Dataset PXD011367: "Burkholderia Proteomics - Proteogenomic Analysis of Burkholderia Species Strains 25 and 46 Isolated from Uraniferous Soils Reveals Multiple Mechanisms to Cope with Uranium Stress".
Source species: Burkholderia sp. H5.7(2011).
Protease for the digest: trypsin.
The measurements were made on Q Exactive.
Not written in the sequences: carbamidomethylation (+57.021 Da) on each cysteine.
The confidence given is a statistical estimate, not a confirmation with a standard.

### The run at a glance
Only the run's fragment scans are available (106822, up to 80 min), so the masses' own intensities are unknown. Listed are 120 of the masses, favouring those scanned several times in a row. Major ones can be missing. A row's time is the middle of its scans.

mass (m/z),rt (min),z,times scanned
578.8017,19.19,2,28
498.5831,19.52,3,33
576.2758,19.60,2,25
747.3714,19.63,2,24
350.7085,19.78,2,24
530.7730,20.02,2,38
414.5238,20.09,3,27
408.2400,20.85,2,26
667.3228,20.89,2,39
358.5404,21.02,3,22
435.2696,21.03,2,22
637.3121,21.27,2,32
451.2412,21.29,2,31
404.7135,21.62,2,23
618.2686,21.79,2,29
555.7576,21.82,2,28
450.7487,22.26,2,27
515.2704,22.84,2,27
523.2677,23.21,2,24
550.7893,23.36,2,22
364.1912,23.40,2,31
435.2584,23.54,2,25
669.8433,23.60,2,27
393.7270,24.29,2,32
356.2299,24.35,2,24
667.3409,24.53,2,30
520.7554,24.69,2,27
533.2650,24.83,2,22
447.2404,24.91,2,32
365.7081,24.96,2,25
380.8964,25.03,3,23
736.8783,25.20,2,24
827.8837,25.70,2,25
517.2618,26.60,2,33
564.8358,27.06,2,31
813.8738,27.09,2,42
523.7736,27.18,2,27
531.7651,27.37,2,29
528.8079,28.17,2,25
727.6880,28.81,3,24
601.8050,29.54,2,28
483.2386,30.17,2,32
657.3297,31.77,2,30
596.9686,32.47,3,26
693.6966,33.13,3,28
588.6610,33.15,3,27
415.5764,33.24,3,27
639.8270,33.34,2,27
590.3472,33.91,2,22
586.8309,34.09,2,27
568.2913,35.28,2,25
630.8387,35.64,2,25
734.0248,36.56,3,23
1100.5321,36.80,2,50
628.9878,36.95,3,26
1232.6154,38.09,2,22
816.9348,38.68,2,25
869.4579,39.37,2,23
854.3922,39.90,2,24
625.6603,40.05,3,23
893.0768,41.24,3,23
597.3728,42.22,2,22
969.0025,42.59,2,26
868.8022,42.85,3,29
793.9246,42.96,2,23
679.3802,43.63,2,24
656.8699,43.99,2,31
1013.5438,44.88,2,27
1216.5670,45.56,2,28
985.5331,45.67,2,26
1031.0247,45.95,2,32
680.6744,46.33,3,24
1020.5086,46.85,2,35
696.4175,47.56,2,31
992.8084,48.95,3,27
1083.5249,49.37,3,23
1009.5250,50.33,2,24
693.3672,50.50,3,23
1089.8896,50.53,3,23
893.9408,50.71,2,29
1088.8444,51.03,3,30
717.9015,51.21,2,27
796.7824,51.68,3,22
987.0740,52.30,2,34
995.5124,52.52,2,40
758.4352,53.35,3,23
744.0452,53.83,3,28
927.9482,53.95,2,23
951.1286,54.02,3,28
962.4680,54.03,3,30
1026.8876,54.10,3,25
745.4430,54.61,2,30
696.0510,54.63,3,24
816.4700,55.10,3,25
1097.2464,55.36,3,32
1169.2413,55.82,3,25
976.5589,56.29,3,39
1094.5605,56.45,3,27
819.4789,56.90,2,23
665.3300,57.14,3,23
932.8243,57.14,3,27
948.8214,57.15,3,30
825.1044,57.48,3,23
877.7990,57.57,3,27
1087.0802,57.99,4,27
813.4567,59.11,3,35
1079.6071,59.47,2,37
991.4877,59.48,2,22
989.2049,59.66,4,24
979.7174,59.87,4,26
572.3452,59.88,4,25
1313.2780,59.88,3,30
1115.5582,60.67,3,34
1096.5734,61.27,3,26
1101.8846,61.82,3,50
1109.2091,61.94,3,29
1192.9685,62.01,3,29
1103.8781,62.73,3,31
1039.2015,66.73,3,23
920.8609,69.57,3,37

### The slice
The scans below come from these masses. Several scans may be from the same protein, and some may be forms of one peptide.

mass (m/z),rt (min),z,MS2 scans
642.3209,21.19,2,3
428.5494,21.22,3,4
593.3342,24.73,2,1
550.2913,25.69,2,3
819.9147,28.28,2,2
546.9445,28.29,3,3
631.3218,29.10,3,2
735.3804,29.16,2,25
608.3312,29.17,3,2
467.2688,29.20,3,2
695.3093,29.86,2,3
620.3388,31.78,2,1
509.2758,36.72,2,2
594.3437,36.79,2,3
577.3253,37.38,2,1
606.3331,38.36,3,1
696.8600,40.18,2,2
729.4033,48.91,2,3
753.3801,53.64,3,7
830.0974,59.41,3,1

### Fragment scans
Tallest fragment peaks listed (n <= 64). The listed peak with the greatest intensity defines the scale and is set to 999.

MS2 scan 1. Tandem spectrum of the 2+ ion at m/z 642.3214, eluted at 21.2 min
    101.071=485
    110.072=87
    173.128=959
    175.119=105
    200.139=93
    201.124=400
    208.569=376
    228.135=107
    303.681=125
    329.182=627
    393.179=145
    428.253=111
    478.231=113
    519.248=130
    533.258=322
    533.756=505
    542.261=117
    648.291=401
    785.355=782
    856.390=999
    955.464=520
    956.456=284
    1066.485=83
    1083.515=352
Likeliest peptide: SIQVAHEQSER, probability 0.99
Ion assignments:
856.390 y7+
173.128 a2+
785.355 y6+
329.182 b3+
955.464 y8+
533.756 y9-NH3++
101.071 Imm-Q
648.291 y5+
201.124 b2+
1083.515 y9+
533.258 y9-H2O++
393.179 y6++
519.248 y4+
542.261 y9++
478.231 y8++
428.253 b4+
228.135 int QV
175.119 y1+
200.139 int QV-CO
110.072 Imm-H
1066.485 y9-NH3+

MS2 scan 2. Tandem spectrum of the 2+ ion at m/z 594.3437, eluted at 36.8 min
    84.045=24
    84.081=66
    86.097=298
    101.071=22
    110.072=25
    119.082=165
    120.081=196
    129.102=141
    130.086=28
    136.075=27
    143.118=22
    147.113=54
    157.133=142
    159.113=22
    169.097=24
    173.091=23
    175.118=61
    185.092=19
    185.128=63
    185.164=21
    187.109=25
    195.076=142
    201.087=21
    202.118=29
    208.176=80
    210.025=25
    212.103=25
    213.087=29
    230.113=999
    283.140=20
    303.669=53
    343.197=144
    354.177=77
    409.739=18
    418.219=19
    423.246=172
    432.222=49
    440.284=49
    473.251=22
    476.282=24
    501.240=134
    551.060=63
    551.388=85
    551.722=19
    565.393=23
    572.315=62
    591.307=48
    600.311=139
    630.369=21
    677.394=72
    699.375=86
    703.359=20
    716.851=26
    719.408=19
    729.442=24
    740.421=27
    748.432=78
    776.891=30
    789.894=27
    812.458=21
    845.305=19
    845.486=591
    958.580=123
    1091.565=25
Likeliest peptide: TQLPAGGAFVVK, probability 0.90
Ion assignments:
230.113 b2+
845.486 y9+
86.097 Imm-L/I
120.081 Imm-F
423.246 y9++
343.197 b3+
129.102 y1-H2O+
748.432 y8+
354.177 int PAGGA
677.394 y7+
84.081 Imm-K-NH3
147.113 y1+
202.118 a2+
213.087 b2-NH3+
130.086 y1-NH3+
212.103 b2-H2O+
84.045 Imm-Q-NH3
169.097 int PA
101.071 Imm-Q
283.140 int PAGG

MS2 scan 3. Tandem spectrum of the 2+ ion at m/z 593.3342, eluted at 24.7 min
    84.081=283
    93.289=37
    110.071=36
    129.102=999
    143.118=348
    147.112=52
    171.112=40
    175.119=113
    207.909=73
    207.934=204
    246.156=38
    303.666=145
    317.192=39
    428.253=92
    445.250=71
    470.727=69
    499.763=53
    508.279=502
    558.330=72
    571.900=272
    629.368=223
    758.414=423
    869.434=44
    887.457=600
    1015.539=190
Likeliest peptide: AVKEEALQAAR, probability 0.99
Ion assignments:
887.457 y8+
508.279 y9++
758.414 y7+
143.118 a2+
84.081 Imm-K-NH3
629.368 y6+
175.119 y1+
428.253 b4+
558.330 y5+
445.250 y4+
499.763 y9-NH3++
171.112 b2+
317.192 y3+
246.156 y2+

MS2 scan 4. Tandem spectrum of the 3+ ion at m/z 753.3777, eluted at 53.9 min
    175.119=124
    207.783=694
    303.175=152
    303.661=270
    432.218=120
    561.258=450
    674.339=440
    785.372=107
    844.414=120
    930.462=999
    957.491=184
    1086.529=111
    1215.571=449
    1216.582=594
Likeliest peptide: STQIREELEEIGAQIEEQR, probability 0.99
Ion assignments:
930.462 y8+
1216.582 b10+ iso1
561.258 y4+
1215.571 b10+
674.339 y5+
957.491 b8+
303.175 y2+
175.119 y1+
432.218 y3+
844.414 b7+
1086.529 b9+
785.372 y6-NH3+

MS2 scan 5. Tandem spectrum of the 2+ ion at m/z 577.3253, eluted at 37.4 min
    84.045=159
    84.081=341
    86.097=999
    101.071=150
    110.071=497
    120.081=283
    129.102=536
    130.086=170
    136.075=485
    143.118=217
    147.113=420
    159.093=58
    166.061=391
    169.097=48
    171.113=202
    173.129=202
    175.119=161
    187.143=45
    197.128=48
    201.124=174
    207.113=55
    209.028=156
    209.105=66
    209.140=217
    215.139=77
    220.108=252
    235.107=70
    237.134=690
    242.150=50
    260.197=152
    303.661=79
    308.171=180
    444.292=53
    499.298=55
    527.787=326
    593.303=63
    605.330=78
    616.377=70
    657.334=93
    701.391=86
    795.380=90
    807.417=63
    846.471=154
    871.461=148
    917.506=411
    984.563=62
Likeliest peptide: VHALQMDVLK, probability 0.99
Ion assignments:
86.097 Imm-L/I
237.134 b2+
129.102 y1-H2O+
110.071 Imm-H
147.113 y1+
917.506 y8+
84.081 Imm-K-NH3
527.787 y9++
209.140 a2+
308.171 b3+
130.086 y1-NH3+
84.045 Imm-Q-NH3
846.471 y7+
260.197 y2+
101.071 Imm-Q
795.380 b7+
605.330 y5+
209.105 int HA
242.150 int LQ

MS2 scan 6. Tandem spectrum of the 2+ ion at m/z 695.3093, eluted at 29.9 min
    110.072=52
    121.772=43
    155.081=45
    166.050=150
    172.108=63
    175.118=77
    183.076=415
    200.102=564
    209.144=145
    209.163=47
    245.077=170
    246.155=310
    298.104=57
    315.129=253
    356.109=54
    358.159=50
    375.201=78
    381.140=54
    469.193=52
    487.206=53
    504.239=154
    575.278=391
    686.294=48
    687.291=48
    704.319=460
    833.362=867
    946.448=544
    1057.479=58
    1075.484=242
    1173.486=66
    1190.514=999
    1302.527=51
Likeliest peptide: AQDELEEAEEAR, probability 0.99
Ion assignments:
1190.514 y10+
833.362 y7+
200.102 b2+
946.448 y8+
704.319 y6+
183.076 b2-NH3+
575.278 y5+
246.155 y2+
315.129 b3+
1075.484 y9+
245.077 int DE
504.239 y4+
375.201 y3+
175.118 y1+
1173.486 y10-NH3+
172.108 a2+
1057.479 y9-H2O+
298.104 b3-NH3+
487.206 int DELE
358.159 int DEL
687.291 y6-NH3+
686.294 b6+

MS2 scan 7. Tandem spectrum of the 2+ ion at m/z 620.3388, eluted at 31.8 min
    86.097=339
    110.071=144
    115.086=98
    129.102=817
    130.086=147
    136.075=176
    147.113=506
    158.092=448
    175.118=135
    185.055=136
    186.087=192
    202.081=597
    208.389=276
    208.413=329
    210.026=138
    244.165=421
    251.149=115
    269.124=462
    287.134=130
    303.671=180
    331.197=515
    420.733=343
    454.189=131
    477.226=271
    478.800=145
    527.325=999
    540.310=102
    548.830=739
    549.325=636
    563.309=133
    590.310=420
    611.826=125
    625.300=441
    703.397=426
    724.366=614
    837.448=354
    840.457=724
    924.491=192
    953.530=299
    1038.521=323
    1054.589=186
Likeliest peptide: NATIHLLSGGEK, probability 0.99
Ion assignments:
129.102 y1-H2O+
840.457 y8+
202.081 int SGG
147.113 y1+
269.124 b3-H2O+
158.092 a2+
703.397 y7+
590.310 y6+
420.733 y8++
86.097 Imm-L/I
953.530 y9+
477.226 y5+
186.087 b2+
1054.589 y10+
130.086 y1-NH3+
110.071 Imm-H
563.309 y11++
287.134 b3+
611.826 precursor-NH3++

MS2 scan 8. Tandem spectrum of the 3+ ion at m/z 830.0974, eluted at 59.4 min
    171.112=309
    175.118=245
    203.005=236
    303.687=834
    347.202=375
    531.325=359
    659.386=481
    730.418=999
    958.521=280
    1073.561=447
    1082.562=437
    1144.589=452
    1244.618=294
Likeliest peptide: no peptide assigned

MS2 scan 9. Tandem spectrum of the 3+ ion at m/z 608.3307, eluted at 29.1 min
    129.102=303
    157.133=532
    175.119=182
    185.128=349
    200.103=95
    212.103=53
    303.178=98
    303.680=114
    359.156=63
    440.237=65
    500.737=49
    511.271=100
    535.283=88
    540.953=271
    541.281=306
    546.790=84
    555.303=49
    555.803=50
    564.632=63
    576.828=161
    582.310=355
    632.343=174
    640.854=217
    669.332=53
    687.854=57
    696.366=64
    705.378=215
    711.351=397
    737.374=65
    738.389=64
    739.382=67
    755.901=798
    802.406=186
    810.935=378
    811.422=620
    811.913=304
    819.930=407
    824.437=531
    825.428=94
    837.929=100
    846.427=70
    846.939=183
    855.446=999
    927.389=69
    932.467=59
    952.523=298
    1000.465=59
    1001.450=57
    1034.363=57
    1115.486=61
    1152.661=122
Likeliest peptide: IAQTEQSLKLEAAHQR, probability 0.99
Ion assignments:
855.446 y15++
755.901 y13++
811.422 y14-NH3++
157.133 a2+
824.437 y7+
819.930 y14++
711.351 y6+
810.935 y14-H2O++
582.310 y5+
185.128 b2+
952.523 y8+
640.854 y11++
705.378 y12++
846.939 y15-NH3++
175.119 y1+
632.343 y11-NH3++
576.828 y10++
1152.661 y10+
511.271 y4+
303.178 y2+
200.103 int AQ
440.237 y3+
696.366 y12-H2O++
359.156 int QTE

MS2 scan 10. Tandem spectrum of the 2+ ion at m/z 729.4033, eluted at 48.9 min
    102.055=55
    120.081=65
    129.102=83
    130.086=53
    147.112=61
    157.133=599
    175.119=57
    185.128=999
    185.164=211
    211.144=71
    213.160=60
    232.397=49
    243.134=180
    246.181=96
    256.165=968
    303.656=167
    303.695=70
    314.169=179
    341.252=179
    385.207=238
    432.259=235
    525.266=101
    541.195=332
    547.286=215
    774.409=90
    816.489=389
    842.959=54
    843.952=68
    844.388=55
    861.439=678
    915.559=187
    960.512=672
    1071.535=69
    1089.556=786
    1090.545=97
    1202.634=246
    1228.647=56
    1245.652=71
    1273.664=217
Likeliest peptide: LAALEVSNLDWVK, probability 0.99
Ion assignments:
185.128 b2+
256.165 b3+
1089.556 y9+
861.439 y7+
960.512 y8+
157.133 a2+
1202.634 y10+
385.207 int AALE
432.259 y3+
1273.664 y11+
547.286 y4+
243.134 int LE
314.169 int ALE
246.181 y2+
774.409 y6+
129.102 y1-H2O+
1071.535 y9-H2O+
147.112 y1+
102.055 Imm-E
130.086 y1-NH3+

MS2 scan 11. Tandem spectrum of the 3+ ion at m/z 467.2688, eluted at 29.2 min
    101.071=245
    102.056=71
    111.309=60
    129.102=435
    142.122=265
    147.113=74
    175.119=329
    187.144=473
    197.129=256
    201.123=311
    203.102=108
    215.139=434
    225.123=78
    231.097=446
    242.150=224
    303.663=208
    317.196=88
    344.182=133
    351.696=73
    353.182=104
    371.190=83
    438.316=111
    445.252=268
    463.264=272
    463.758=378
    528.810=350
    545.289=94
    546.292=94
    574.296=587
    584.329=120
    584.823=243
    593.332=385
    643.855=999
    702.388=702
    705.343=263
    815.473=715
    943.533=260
Likeliest peptide: ITELQLKEQAAR, probability 0.99
Ion assignments:
643.855 y11++
815.473 y7+
702.388 y6+
574.296 y5+
187.144 a2+
231.097 int TE
215.139 b2+
593.332 y10++
463.758 y8-NH3++
528.810 y9++
175.119 y1+
463.264 y8-H2O++
445.252 y4+
943.533 y8+
197.129 b2-H2O+
101.071 Imm-Q
584.823 y10-NH3++
242.150 int LQ
344.182 b3+
584.329 y10-H2O++
203.102 int TE-CO
353.182 int ELQ-H2O
317.196 y3+
371.190 int ELQ
351.696 y6++
102.056 Imm-E

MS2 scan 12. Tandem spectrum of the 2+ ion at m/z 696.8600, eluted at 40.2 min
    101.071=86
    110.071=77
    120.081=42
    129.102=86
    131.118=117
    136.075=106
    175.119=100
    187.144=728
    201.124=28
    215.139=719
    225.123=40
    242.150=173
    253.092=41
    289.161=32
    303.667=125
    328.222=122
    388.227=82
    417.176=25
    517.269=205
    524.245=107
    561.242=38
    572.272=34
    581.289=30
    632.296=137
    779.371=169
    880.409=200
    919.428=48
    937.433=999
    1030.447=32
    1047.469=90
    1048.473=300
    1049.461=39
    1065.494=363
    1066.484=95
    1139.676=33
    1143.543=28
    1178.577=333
Likeliest peptide: TLLQGTFDEVNR, probability 0.99
Ion assignments:
937.433 y8+
187.144 a2+
215.139 b2+
1065.494 y9+
1178.577 y10+
1048.473 y9-NH3+
517.269 y4+
880.409 y7+
242.150 int LQ
779.371 y6+
632.296 y5+
328.222 b3+
524.245 y9-H2O++
175.119 y1+
1047.469 y9-H2O+
101.071 Imm-Q
388.227 y3+
919.428 y8-H2O+
120.081 Imm-F
289.161 y2+

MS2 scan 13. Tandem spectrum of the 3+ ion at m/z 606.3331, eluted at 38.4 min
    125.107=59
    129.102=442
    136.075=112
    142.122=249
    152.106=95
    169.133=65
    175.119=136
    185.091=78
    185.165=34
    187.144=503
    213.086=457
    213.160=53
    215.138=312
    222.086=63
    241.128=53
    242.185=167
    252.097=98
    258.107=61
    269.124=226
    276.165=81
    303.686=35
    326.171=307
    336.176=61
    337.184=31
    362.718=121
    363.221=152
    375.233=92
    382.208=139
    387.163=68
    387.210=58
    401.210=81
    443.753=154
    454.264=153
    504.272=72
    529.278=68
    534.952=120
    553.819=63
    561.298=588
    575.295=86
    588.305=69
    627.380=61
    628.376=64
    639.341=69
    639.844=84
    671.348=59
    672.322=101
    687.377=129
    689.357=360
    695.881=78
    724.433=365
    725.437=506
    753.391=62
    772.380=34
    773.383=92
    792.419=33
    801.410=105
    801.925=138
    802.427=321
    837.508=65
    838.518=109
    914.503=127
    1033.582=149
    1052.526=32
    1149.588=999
Likeliest peptide: LTPDLKPSYLQGEVTR, probability 0.99
Ion assignments:
1149.588 y10+
561.298 y5+
187.144 a2+
213.086 int PD
689.357 y6+
802.427 y7+
215.138 b2+
326.171 int PDL
242.185 int LK
454.264 int PDLK
801.925 y14++
175.119 y1+
687.377 y12-NH3++
534.952 y14+++
136.075 Imm-Y
672.322 y6-NH3+
375.233 y3+
575.295 y10++
639.844 y11++ iso1
276.165 y2+
185.091 int PS
695.881 y12++
504.272 y4+
639.341 y11++
753.391 y13++
336.176 y6-H2O++
671.348 y6-H2O+
1052.526 y9+

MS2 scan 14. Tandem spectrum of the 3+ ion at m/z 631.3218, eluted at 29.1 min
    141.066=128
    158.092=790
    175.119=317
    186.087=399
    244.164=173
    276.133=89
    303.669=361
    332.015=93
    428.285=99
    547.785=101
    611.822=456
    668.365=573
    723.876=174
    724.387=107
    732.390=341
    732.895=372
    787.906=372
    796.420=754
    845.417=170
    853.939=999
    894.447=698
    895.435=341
Likeliest peptide: NADQQLQQLQQRHER, probability 0.99
Ion assignments:
853.939 y13++
158.092 a2+
796.420 y12++
668.365 y10++
611.822 y9++
186.087 b2+
787.906 y12-NH3++
732.895 y11++ iso1
732.390 y11++
175.119 y1+
723.876 y11-NH3++
845.417 y13-NH3++

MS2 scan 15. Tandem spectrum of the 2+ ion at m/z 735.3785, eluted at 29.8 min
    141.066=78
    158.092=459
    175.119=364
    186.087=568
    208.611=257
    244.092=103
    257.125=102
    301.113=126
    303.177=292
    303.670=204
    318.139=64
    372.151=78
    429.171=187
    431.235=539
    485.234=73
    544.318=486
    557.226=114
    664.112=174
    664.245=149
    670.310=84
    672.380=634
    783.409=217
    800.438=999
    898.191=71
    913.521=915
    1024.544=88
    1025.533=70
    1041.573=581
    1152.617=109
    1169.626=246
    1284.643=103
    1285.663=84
Likeliest peptide: NADQQLQQLQQR, probability 0.99
Ion assignments:
800.438 y6+
913.521 y7+
672.380 y5+
1041.573 y8+
186.087 b2+
431.235 y3+
544.318 y4+
158.092 a2+
175.119 y1+
303.177 y2+
1169.626 y9+
783.409 y6-NH3+
429.171 b4+
301.113 b3+
557.226 b5+
1152.617 y9-NH3+
1284.643 y10+
244.092 int DQ
257.125 int QQ
1024.544 y8-NH3+
670.310 b6+
372.151 int DQQ
485.234 int DQQL

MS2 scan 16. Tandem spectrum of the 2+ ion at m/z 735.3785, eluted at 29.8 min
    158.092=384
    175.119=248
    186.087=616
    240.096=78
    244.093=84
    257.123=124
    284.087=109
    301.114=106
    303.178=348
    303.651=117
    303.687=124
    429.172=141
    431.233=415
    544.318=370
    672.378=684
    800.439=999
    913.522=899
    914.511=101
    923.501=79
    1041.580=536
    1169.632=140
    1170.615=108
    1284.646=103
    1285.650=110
Same precursor as scan 15 and at about the same time. Recurring here: scan 15's y2+, y3+, y4+, y5+, y6+, y7+, y8+ and y9+.
Likeliest peptide: NADQQLQQLQQR, probability 0.99
Ion assignments:
800.439 y6+
913.522 y7+
672.378 y5+
186.087 b2+
1041.580 y8+
431.233 y3+
158.092 a2+
544.318 y4+
303.178 y2+
175.119 y1+
429.172 b4+
1169.632 y9+
257.123 int QQ
284.087 b3-NH3+
301.114 b3+
244.093 int DQ

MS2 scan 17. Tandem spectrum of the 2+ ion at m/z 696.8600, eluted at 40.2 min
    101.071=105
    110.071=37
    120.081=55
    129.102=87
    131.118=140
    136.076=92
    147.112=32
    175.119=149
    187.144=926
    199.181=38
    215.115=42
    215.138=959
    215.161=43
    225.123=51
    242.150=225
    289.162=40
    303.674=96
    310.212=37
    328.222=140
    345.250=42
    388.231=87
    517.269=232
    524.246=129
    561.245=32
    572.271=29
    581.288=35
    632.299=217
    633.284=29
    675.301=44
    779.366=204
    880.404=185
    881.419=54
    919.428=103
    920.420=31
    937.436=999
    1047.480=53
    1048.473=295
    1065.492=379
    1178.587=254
Same precursor as scan 12 and at about the same time. The peaks in common include scan 12's y3+, y4+, y5+, y6+, y7+, y8+, y9+ and y10+.
Likeliest peptide: TLLQGTFDEVNR, probability 0.99
Ion assignments:
937.436 y8+
215.138 b2+
187.144 a2+
1065.492 y9+
1048.473 y9-NH3+
1178.587 y10+
517.269 y4+
242.150 int LQ
632.299 y5+
779.366 y6+
880.404 y7+
175.119 y1+
328.222 b3+
524.246 y9-H2O++
101.071 Imm-Q
919.428 y8-H2O+
388.231 y3+
120.081 Imm-F
1047.480 y9-H2O+
289.162 y2+
310.212 b3-H2O+
920.420 y8-NH3+

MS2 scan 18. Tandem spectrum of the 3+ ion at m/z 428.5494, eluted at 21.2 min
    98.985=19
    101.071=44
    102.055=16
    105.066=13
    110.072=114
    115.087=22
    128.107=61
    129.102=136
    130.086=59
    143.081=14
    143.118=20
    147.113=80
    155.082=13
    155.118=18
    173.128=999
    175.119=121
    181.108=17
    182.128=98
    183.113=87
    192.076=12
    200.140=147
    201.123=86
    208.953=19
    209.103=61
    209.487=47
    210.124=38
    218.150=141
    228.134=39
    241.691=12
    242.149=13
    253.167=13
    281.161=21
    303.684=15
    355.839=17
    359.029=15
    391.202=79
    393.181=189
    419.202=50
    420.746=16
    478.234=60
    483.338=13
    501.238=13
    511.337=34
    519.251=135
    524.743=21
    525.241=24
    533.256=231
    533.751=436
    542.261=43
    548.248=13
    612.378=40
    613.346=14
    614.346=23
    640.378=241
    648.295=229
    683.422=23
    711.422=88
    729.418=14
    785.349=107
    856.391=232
Same neutral mass as scan 1, in a different charge state and at about the same time. Shared peaks include scan 1's y1+, y4+, y5+, y6+, y6++, y7+, y8++ and y9++.
Likeliest peptide: SIQVAHEQSER, probability 0.99
Ion assignments:
173.128 a2+
533.751 y9-NH3++
856.391 y7+
533.256 y9-H2O++
648.295 y5+
393.181 y6++
200.140 int QV-CO
519.251 y4+
175.119 y1+
110.072 Imm-H
785.349 y6+
183.113 b2-H2O+
201.123 b2+
209.103 int AH
478.234 y8++
101.071 Imm-Q
542.261 y9++
228.134 int QV
181.108 int AH-CO
102.055 Imm-E
501.238 y4-H2O+
242.149 int IQ

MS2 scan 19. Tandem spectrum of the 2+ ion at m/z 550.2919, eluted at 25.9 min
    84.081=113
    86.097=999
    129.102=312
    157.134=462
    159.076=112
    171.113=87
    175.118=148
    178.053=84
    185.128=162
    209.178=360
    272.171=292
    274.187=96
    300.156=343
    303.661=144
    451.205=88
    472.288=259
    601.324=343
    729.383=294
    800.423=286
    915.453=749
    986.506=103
Likeliest peptide: LADAQETVPR, probability 0.99
Ion assignments:
86.097 Imm-L/I
915.453 y8+
157.134 a2+
601.324 y5+
300.156 b3+
729.383 y6+
272.171 y2+
800.423 y7+
472.288 y4+
185.128 b2+
175.118 y1+
986.506 y9+

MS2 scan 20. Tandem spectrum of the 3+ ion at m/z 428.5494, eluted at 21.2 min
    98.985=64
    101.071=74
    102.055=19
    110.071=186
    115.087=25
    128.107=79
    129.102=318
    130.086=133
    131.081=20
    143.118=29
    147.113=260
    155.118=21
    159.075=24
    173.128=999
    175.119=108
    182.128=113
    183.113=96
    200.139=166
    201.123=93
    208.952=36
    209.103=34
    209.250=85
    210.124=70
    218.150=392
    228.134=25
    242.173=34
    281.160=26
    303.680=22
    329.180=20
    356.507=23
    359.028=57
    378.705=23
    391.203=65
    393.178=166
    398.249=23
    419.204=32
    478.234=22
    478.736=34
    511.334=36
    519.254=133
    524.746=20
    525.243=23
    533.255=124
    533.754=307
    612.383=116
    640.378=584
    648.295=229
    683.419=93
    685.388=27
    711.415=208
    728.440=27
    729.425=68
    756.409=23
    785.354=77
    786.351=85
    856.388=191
The same precursor as scan 18 and at about the same time. The peaks in common include scan 18's b2+, y1+, y4+, y5+, y6+, y6++, y7+ and y8++.
Likeliest peptide: SIQVAHEQSER, probability 0.99
Ion assignments:
173.128 a2+
533.754 y9-NH3++
648.295 y5+
856.388 y7+
110.071 Imm-H
393.178 y6++
200.139 int QV-CO
519.254 y4+
533.255 y9-H2O++
175.119 y1+
183.113 b2-H2O+
201.123 b2+
785.354 y6+
101.071 Imm-Q
209.103 int AH
228.134 int QV
478.234 y8++
329.180 b3+
102.055 Imm-E

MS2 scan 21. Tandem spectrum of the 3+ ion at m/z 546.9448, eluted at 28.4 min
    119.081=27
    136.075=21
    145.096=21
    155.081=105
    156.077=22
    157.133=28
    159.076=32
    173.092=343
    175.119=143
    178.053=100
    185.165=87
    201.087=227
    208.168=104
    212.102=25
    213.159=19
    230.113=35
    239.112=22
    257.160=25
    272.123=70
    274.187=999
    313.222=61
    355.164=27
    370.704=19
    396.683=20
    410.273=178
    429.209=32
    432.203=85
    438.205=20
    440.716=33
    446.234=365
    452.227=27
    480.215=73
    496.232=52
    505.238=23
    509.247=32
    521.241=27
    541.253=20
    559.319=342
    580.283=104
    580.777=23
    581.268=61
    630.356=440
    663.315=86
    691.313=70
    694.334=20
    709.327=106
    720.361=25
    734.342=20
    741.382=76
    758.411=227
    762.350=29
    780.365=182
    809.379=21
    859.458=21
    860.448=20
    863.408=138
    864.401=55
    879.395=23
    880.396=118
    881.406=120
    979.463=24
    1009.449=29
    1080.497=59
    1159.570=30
Likeliest peptide: AEAAHTQATQALGDVR, probability 0.99
Ion assignments:
274.187 y2+
630.356 y6+
446.234 y4+
173.092 a2+
559.319 y5+
201.087 b2+
758.411 y7+
780.365 b8+
175.119 y1+
863.408 b9-H2O+
881.406 b9+
709.327 b7+
432.203 b9-H2O++
741.382 y7-NH3+
480.215 b5+
691.313 b7-H2O+
272.123 b3+
581.268 b6+
1080.497 b11+
496.232 b10-H2O++
230.113 int TQ
429.209 y4-NH3+
762.350 b8-H2O+
452.227 a5+
355.164 b7++
257.160 y2-NH3+
212.102 int TQ-H2O
505.238 b10++
239.112 int HT
859.458 y8+
370.704 y7-H2O++

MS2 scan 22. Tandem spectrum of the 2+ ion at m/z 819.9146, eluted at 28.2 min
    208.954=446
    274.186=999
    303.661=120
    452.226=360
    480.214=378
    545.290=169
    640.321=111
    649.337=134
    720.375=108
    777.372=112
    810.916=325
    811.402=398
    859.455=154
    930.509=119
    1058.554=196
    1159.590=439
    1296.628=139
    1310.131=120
Same neutral mass as scan 21, in a different charge state and at about the same time. The peaks in common include that scan's b5+, y2+ and y8+.
Likeliest peptide: AEAAHTQATQALGDVR, probability 0.90
Ion assignments:
274.186 y2+
1159.590 y11+
811.402 precursor-NH3++
480.214 b5+
452.226 a5+
810.916 precursor-H2O++
1058.554 y10+
859.455 y8+
930.509 y9+
640.321 y12-NH3++

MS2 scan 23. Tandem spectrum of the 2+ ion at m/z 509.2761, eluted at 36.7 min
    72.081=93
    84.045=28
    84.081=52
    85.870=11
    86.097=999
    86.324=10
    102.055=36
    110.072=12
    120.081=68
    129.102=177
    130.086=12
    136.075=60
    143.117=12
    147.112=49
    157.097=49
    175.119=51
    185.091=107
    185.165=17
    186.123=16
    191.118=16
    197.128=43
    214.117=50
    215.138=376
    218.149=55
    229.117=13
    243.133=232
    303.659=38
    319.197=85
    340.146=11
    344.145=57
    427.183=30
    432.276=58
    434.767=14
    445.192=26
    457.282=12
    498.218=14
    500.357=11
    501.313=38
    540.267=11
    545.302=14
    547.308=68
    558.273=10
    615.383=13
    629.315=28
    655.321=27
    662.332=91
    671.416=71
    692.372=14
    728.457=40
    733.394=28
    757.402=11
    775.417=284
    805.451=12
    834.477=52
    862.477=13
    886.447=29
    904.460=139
Likeliest peptide: LELDDLTAK, probability 0.50; else IELDDLTAK, probability 0.50
The I/L forms fit the peaks equally well.
Ion assignments for the leading candidate:
86.097 Imm-L/I
215.138 a2+
775.417 y7+
243.133 b2+
129.102 y1-H2O+
904.460 y8+
662.332 y6+
319.197 y3+
547.308 y5+
432.276 y4+
344.145 int LDD
218.149 y2+
84.081 Imm-K-NH3
147.112 y1+
102.055 Imm-E
886.447 y8-H2O+
84.045 Imm-E-H2O
445.192 int DDLT
229.117 int LD
130.086 y1-NH3+
757.402 y7-H2O+

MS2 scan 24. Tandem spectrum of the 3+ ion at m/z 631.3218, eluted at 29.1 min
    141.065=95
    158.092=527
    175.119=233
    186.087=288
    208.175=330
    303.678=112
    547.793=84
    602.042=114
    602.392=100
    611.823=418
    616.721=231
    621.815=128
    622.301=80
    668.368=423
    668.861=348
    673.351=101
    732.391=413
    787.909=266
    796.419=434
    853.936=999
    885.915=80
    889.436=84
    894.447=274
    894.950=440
Same precursor as scan 14 and at about the same time. Recurring here: scan 14's b2+, y1+, y9++, y10++, y11++, y12++ and y13++.
Likeliest peptide: NADQQLQQLQQRHER, probability 0.99
Ion assignments:
853.936 y13++
158.092 a2+
796.419 y12++
668.368 y10++
611.823 y9++
732.391 y11++
186.087 b2+
787.909 y12-NH3++
175.119 y1+
547.793 y8++

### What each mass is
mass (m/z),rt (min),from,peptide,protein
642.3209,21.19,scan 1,SIQVAHEQSER,Chromosome partition protein Smc (A0AAE8NAQ1)
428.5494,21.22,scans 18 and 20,SIQVAHEQSER,Chromosome partition protein Smc (A0AAE8NAQ1)
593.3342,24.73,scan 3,AVKEEALQAAR,Chromosome partition protein Smc (A0AAE8NAQ1)
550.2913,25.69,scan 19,LADAQETVPR,Chromosome partition protein Smc (A0AAE8NAQ1)
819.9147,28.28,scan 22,AEAAHTQATQALGDVR,Chromosome partition protein Smc (A0AAE8NAQ1)
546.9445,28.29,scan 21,AEAAHTQATQALGDVR,Chromosome partition protein Smc (A0AAE8NAQ1)
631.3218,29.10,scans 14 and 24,NADQQLQQLQQRHER,Chromosome partition protein Smc (A0AAE8NAQ1)
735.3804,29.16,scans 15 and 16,NADQQLQQLQQR,Chromosome partition protein Smc (A0AAE8NAQ1)
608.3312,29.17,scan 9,IAQTEQSLKLEAAHQR,Chromosome partition protein Smc (A0AAE8NAQ1)
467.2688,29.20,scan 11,ITELQLKEQAAR,Chromosome partition protein Smc (A0AAE8NAQ1)
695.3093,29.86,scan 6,AQDELEEAEEAR,Chromosome partition protein Smc (A0AAE8NAQ1)
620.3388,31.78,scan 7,NATIHLLSGGEK,Chromosome partition protein Smc (A0AAE8NAQ1)
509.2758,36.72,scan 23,LELDDLTAK (I or L uncertain),Chromosome partition protein Smc (A0AAE8NAQ1)
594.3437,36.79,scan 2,TQLPAGGAFVVK,Chromosome partition protein Smc (A0AAE8NAQ1)
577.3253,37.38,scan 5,VHALQMDVLK,Chromosome partition protein Smc (A0AAE8NAQ1)
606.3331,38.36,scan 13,LTPDLKPSYLQGEVTR,Chromosome partition protein Smc (A0AAE8NAQ1)
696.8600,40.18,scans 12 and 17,TLLQGTFDEVNR,Chromosome partition protein Smc (A0AAE8NAQ1)
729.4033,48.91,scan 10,LAALEVSNLDWVK,Chromosome partition protein Smc (A0AAE8NAQ1)
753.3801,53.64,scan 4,STQIREELEEIGAQIEEQR,Chromosome partition protein Smc (A0AAE8NAQ1)
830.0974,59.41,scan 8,unknown,-

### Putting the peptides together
- Scans 1, 2, 3, 4, 5, 6, 7, 9, 10, 11, 12, 13, 14, 15, 16, 17, 18, 19, 20, 21, 22, 23 and 24: 17 peptides of Chromosome partition protein Smc (smc_1, A0AAE8NAQ1, Burkholderia cepacia). These scans cover residues 338-349, 391-421, 458-467, 546-558, 626-637, 690-705, 715-724, 736-754, 826-836, 868-887, 909-920, 944-959, 1015-1026 and 1066-1077 of its 1170 residues.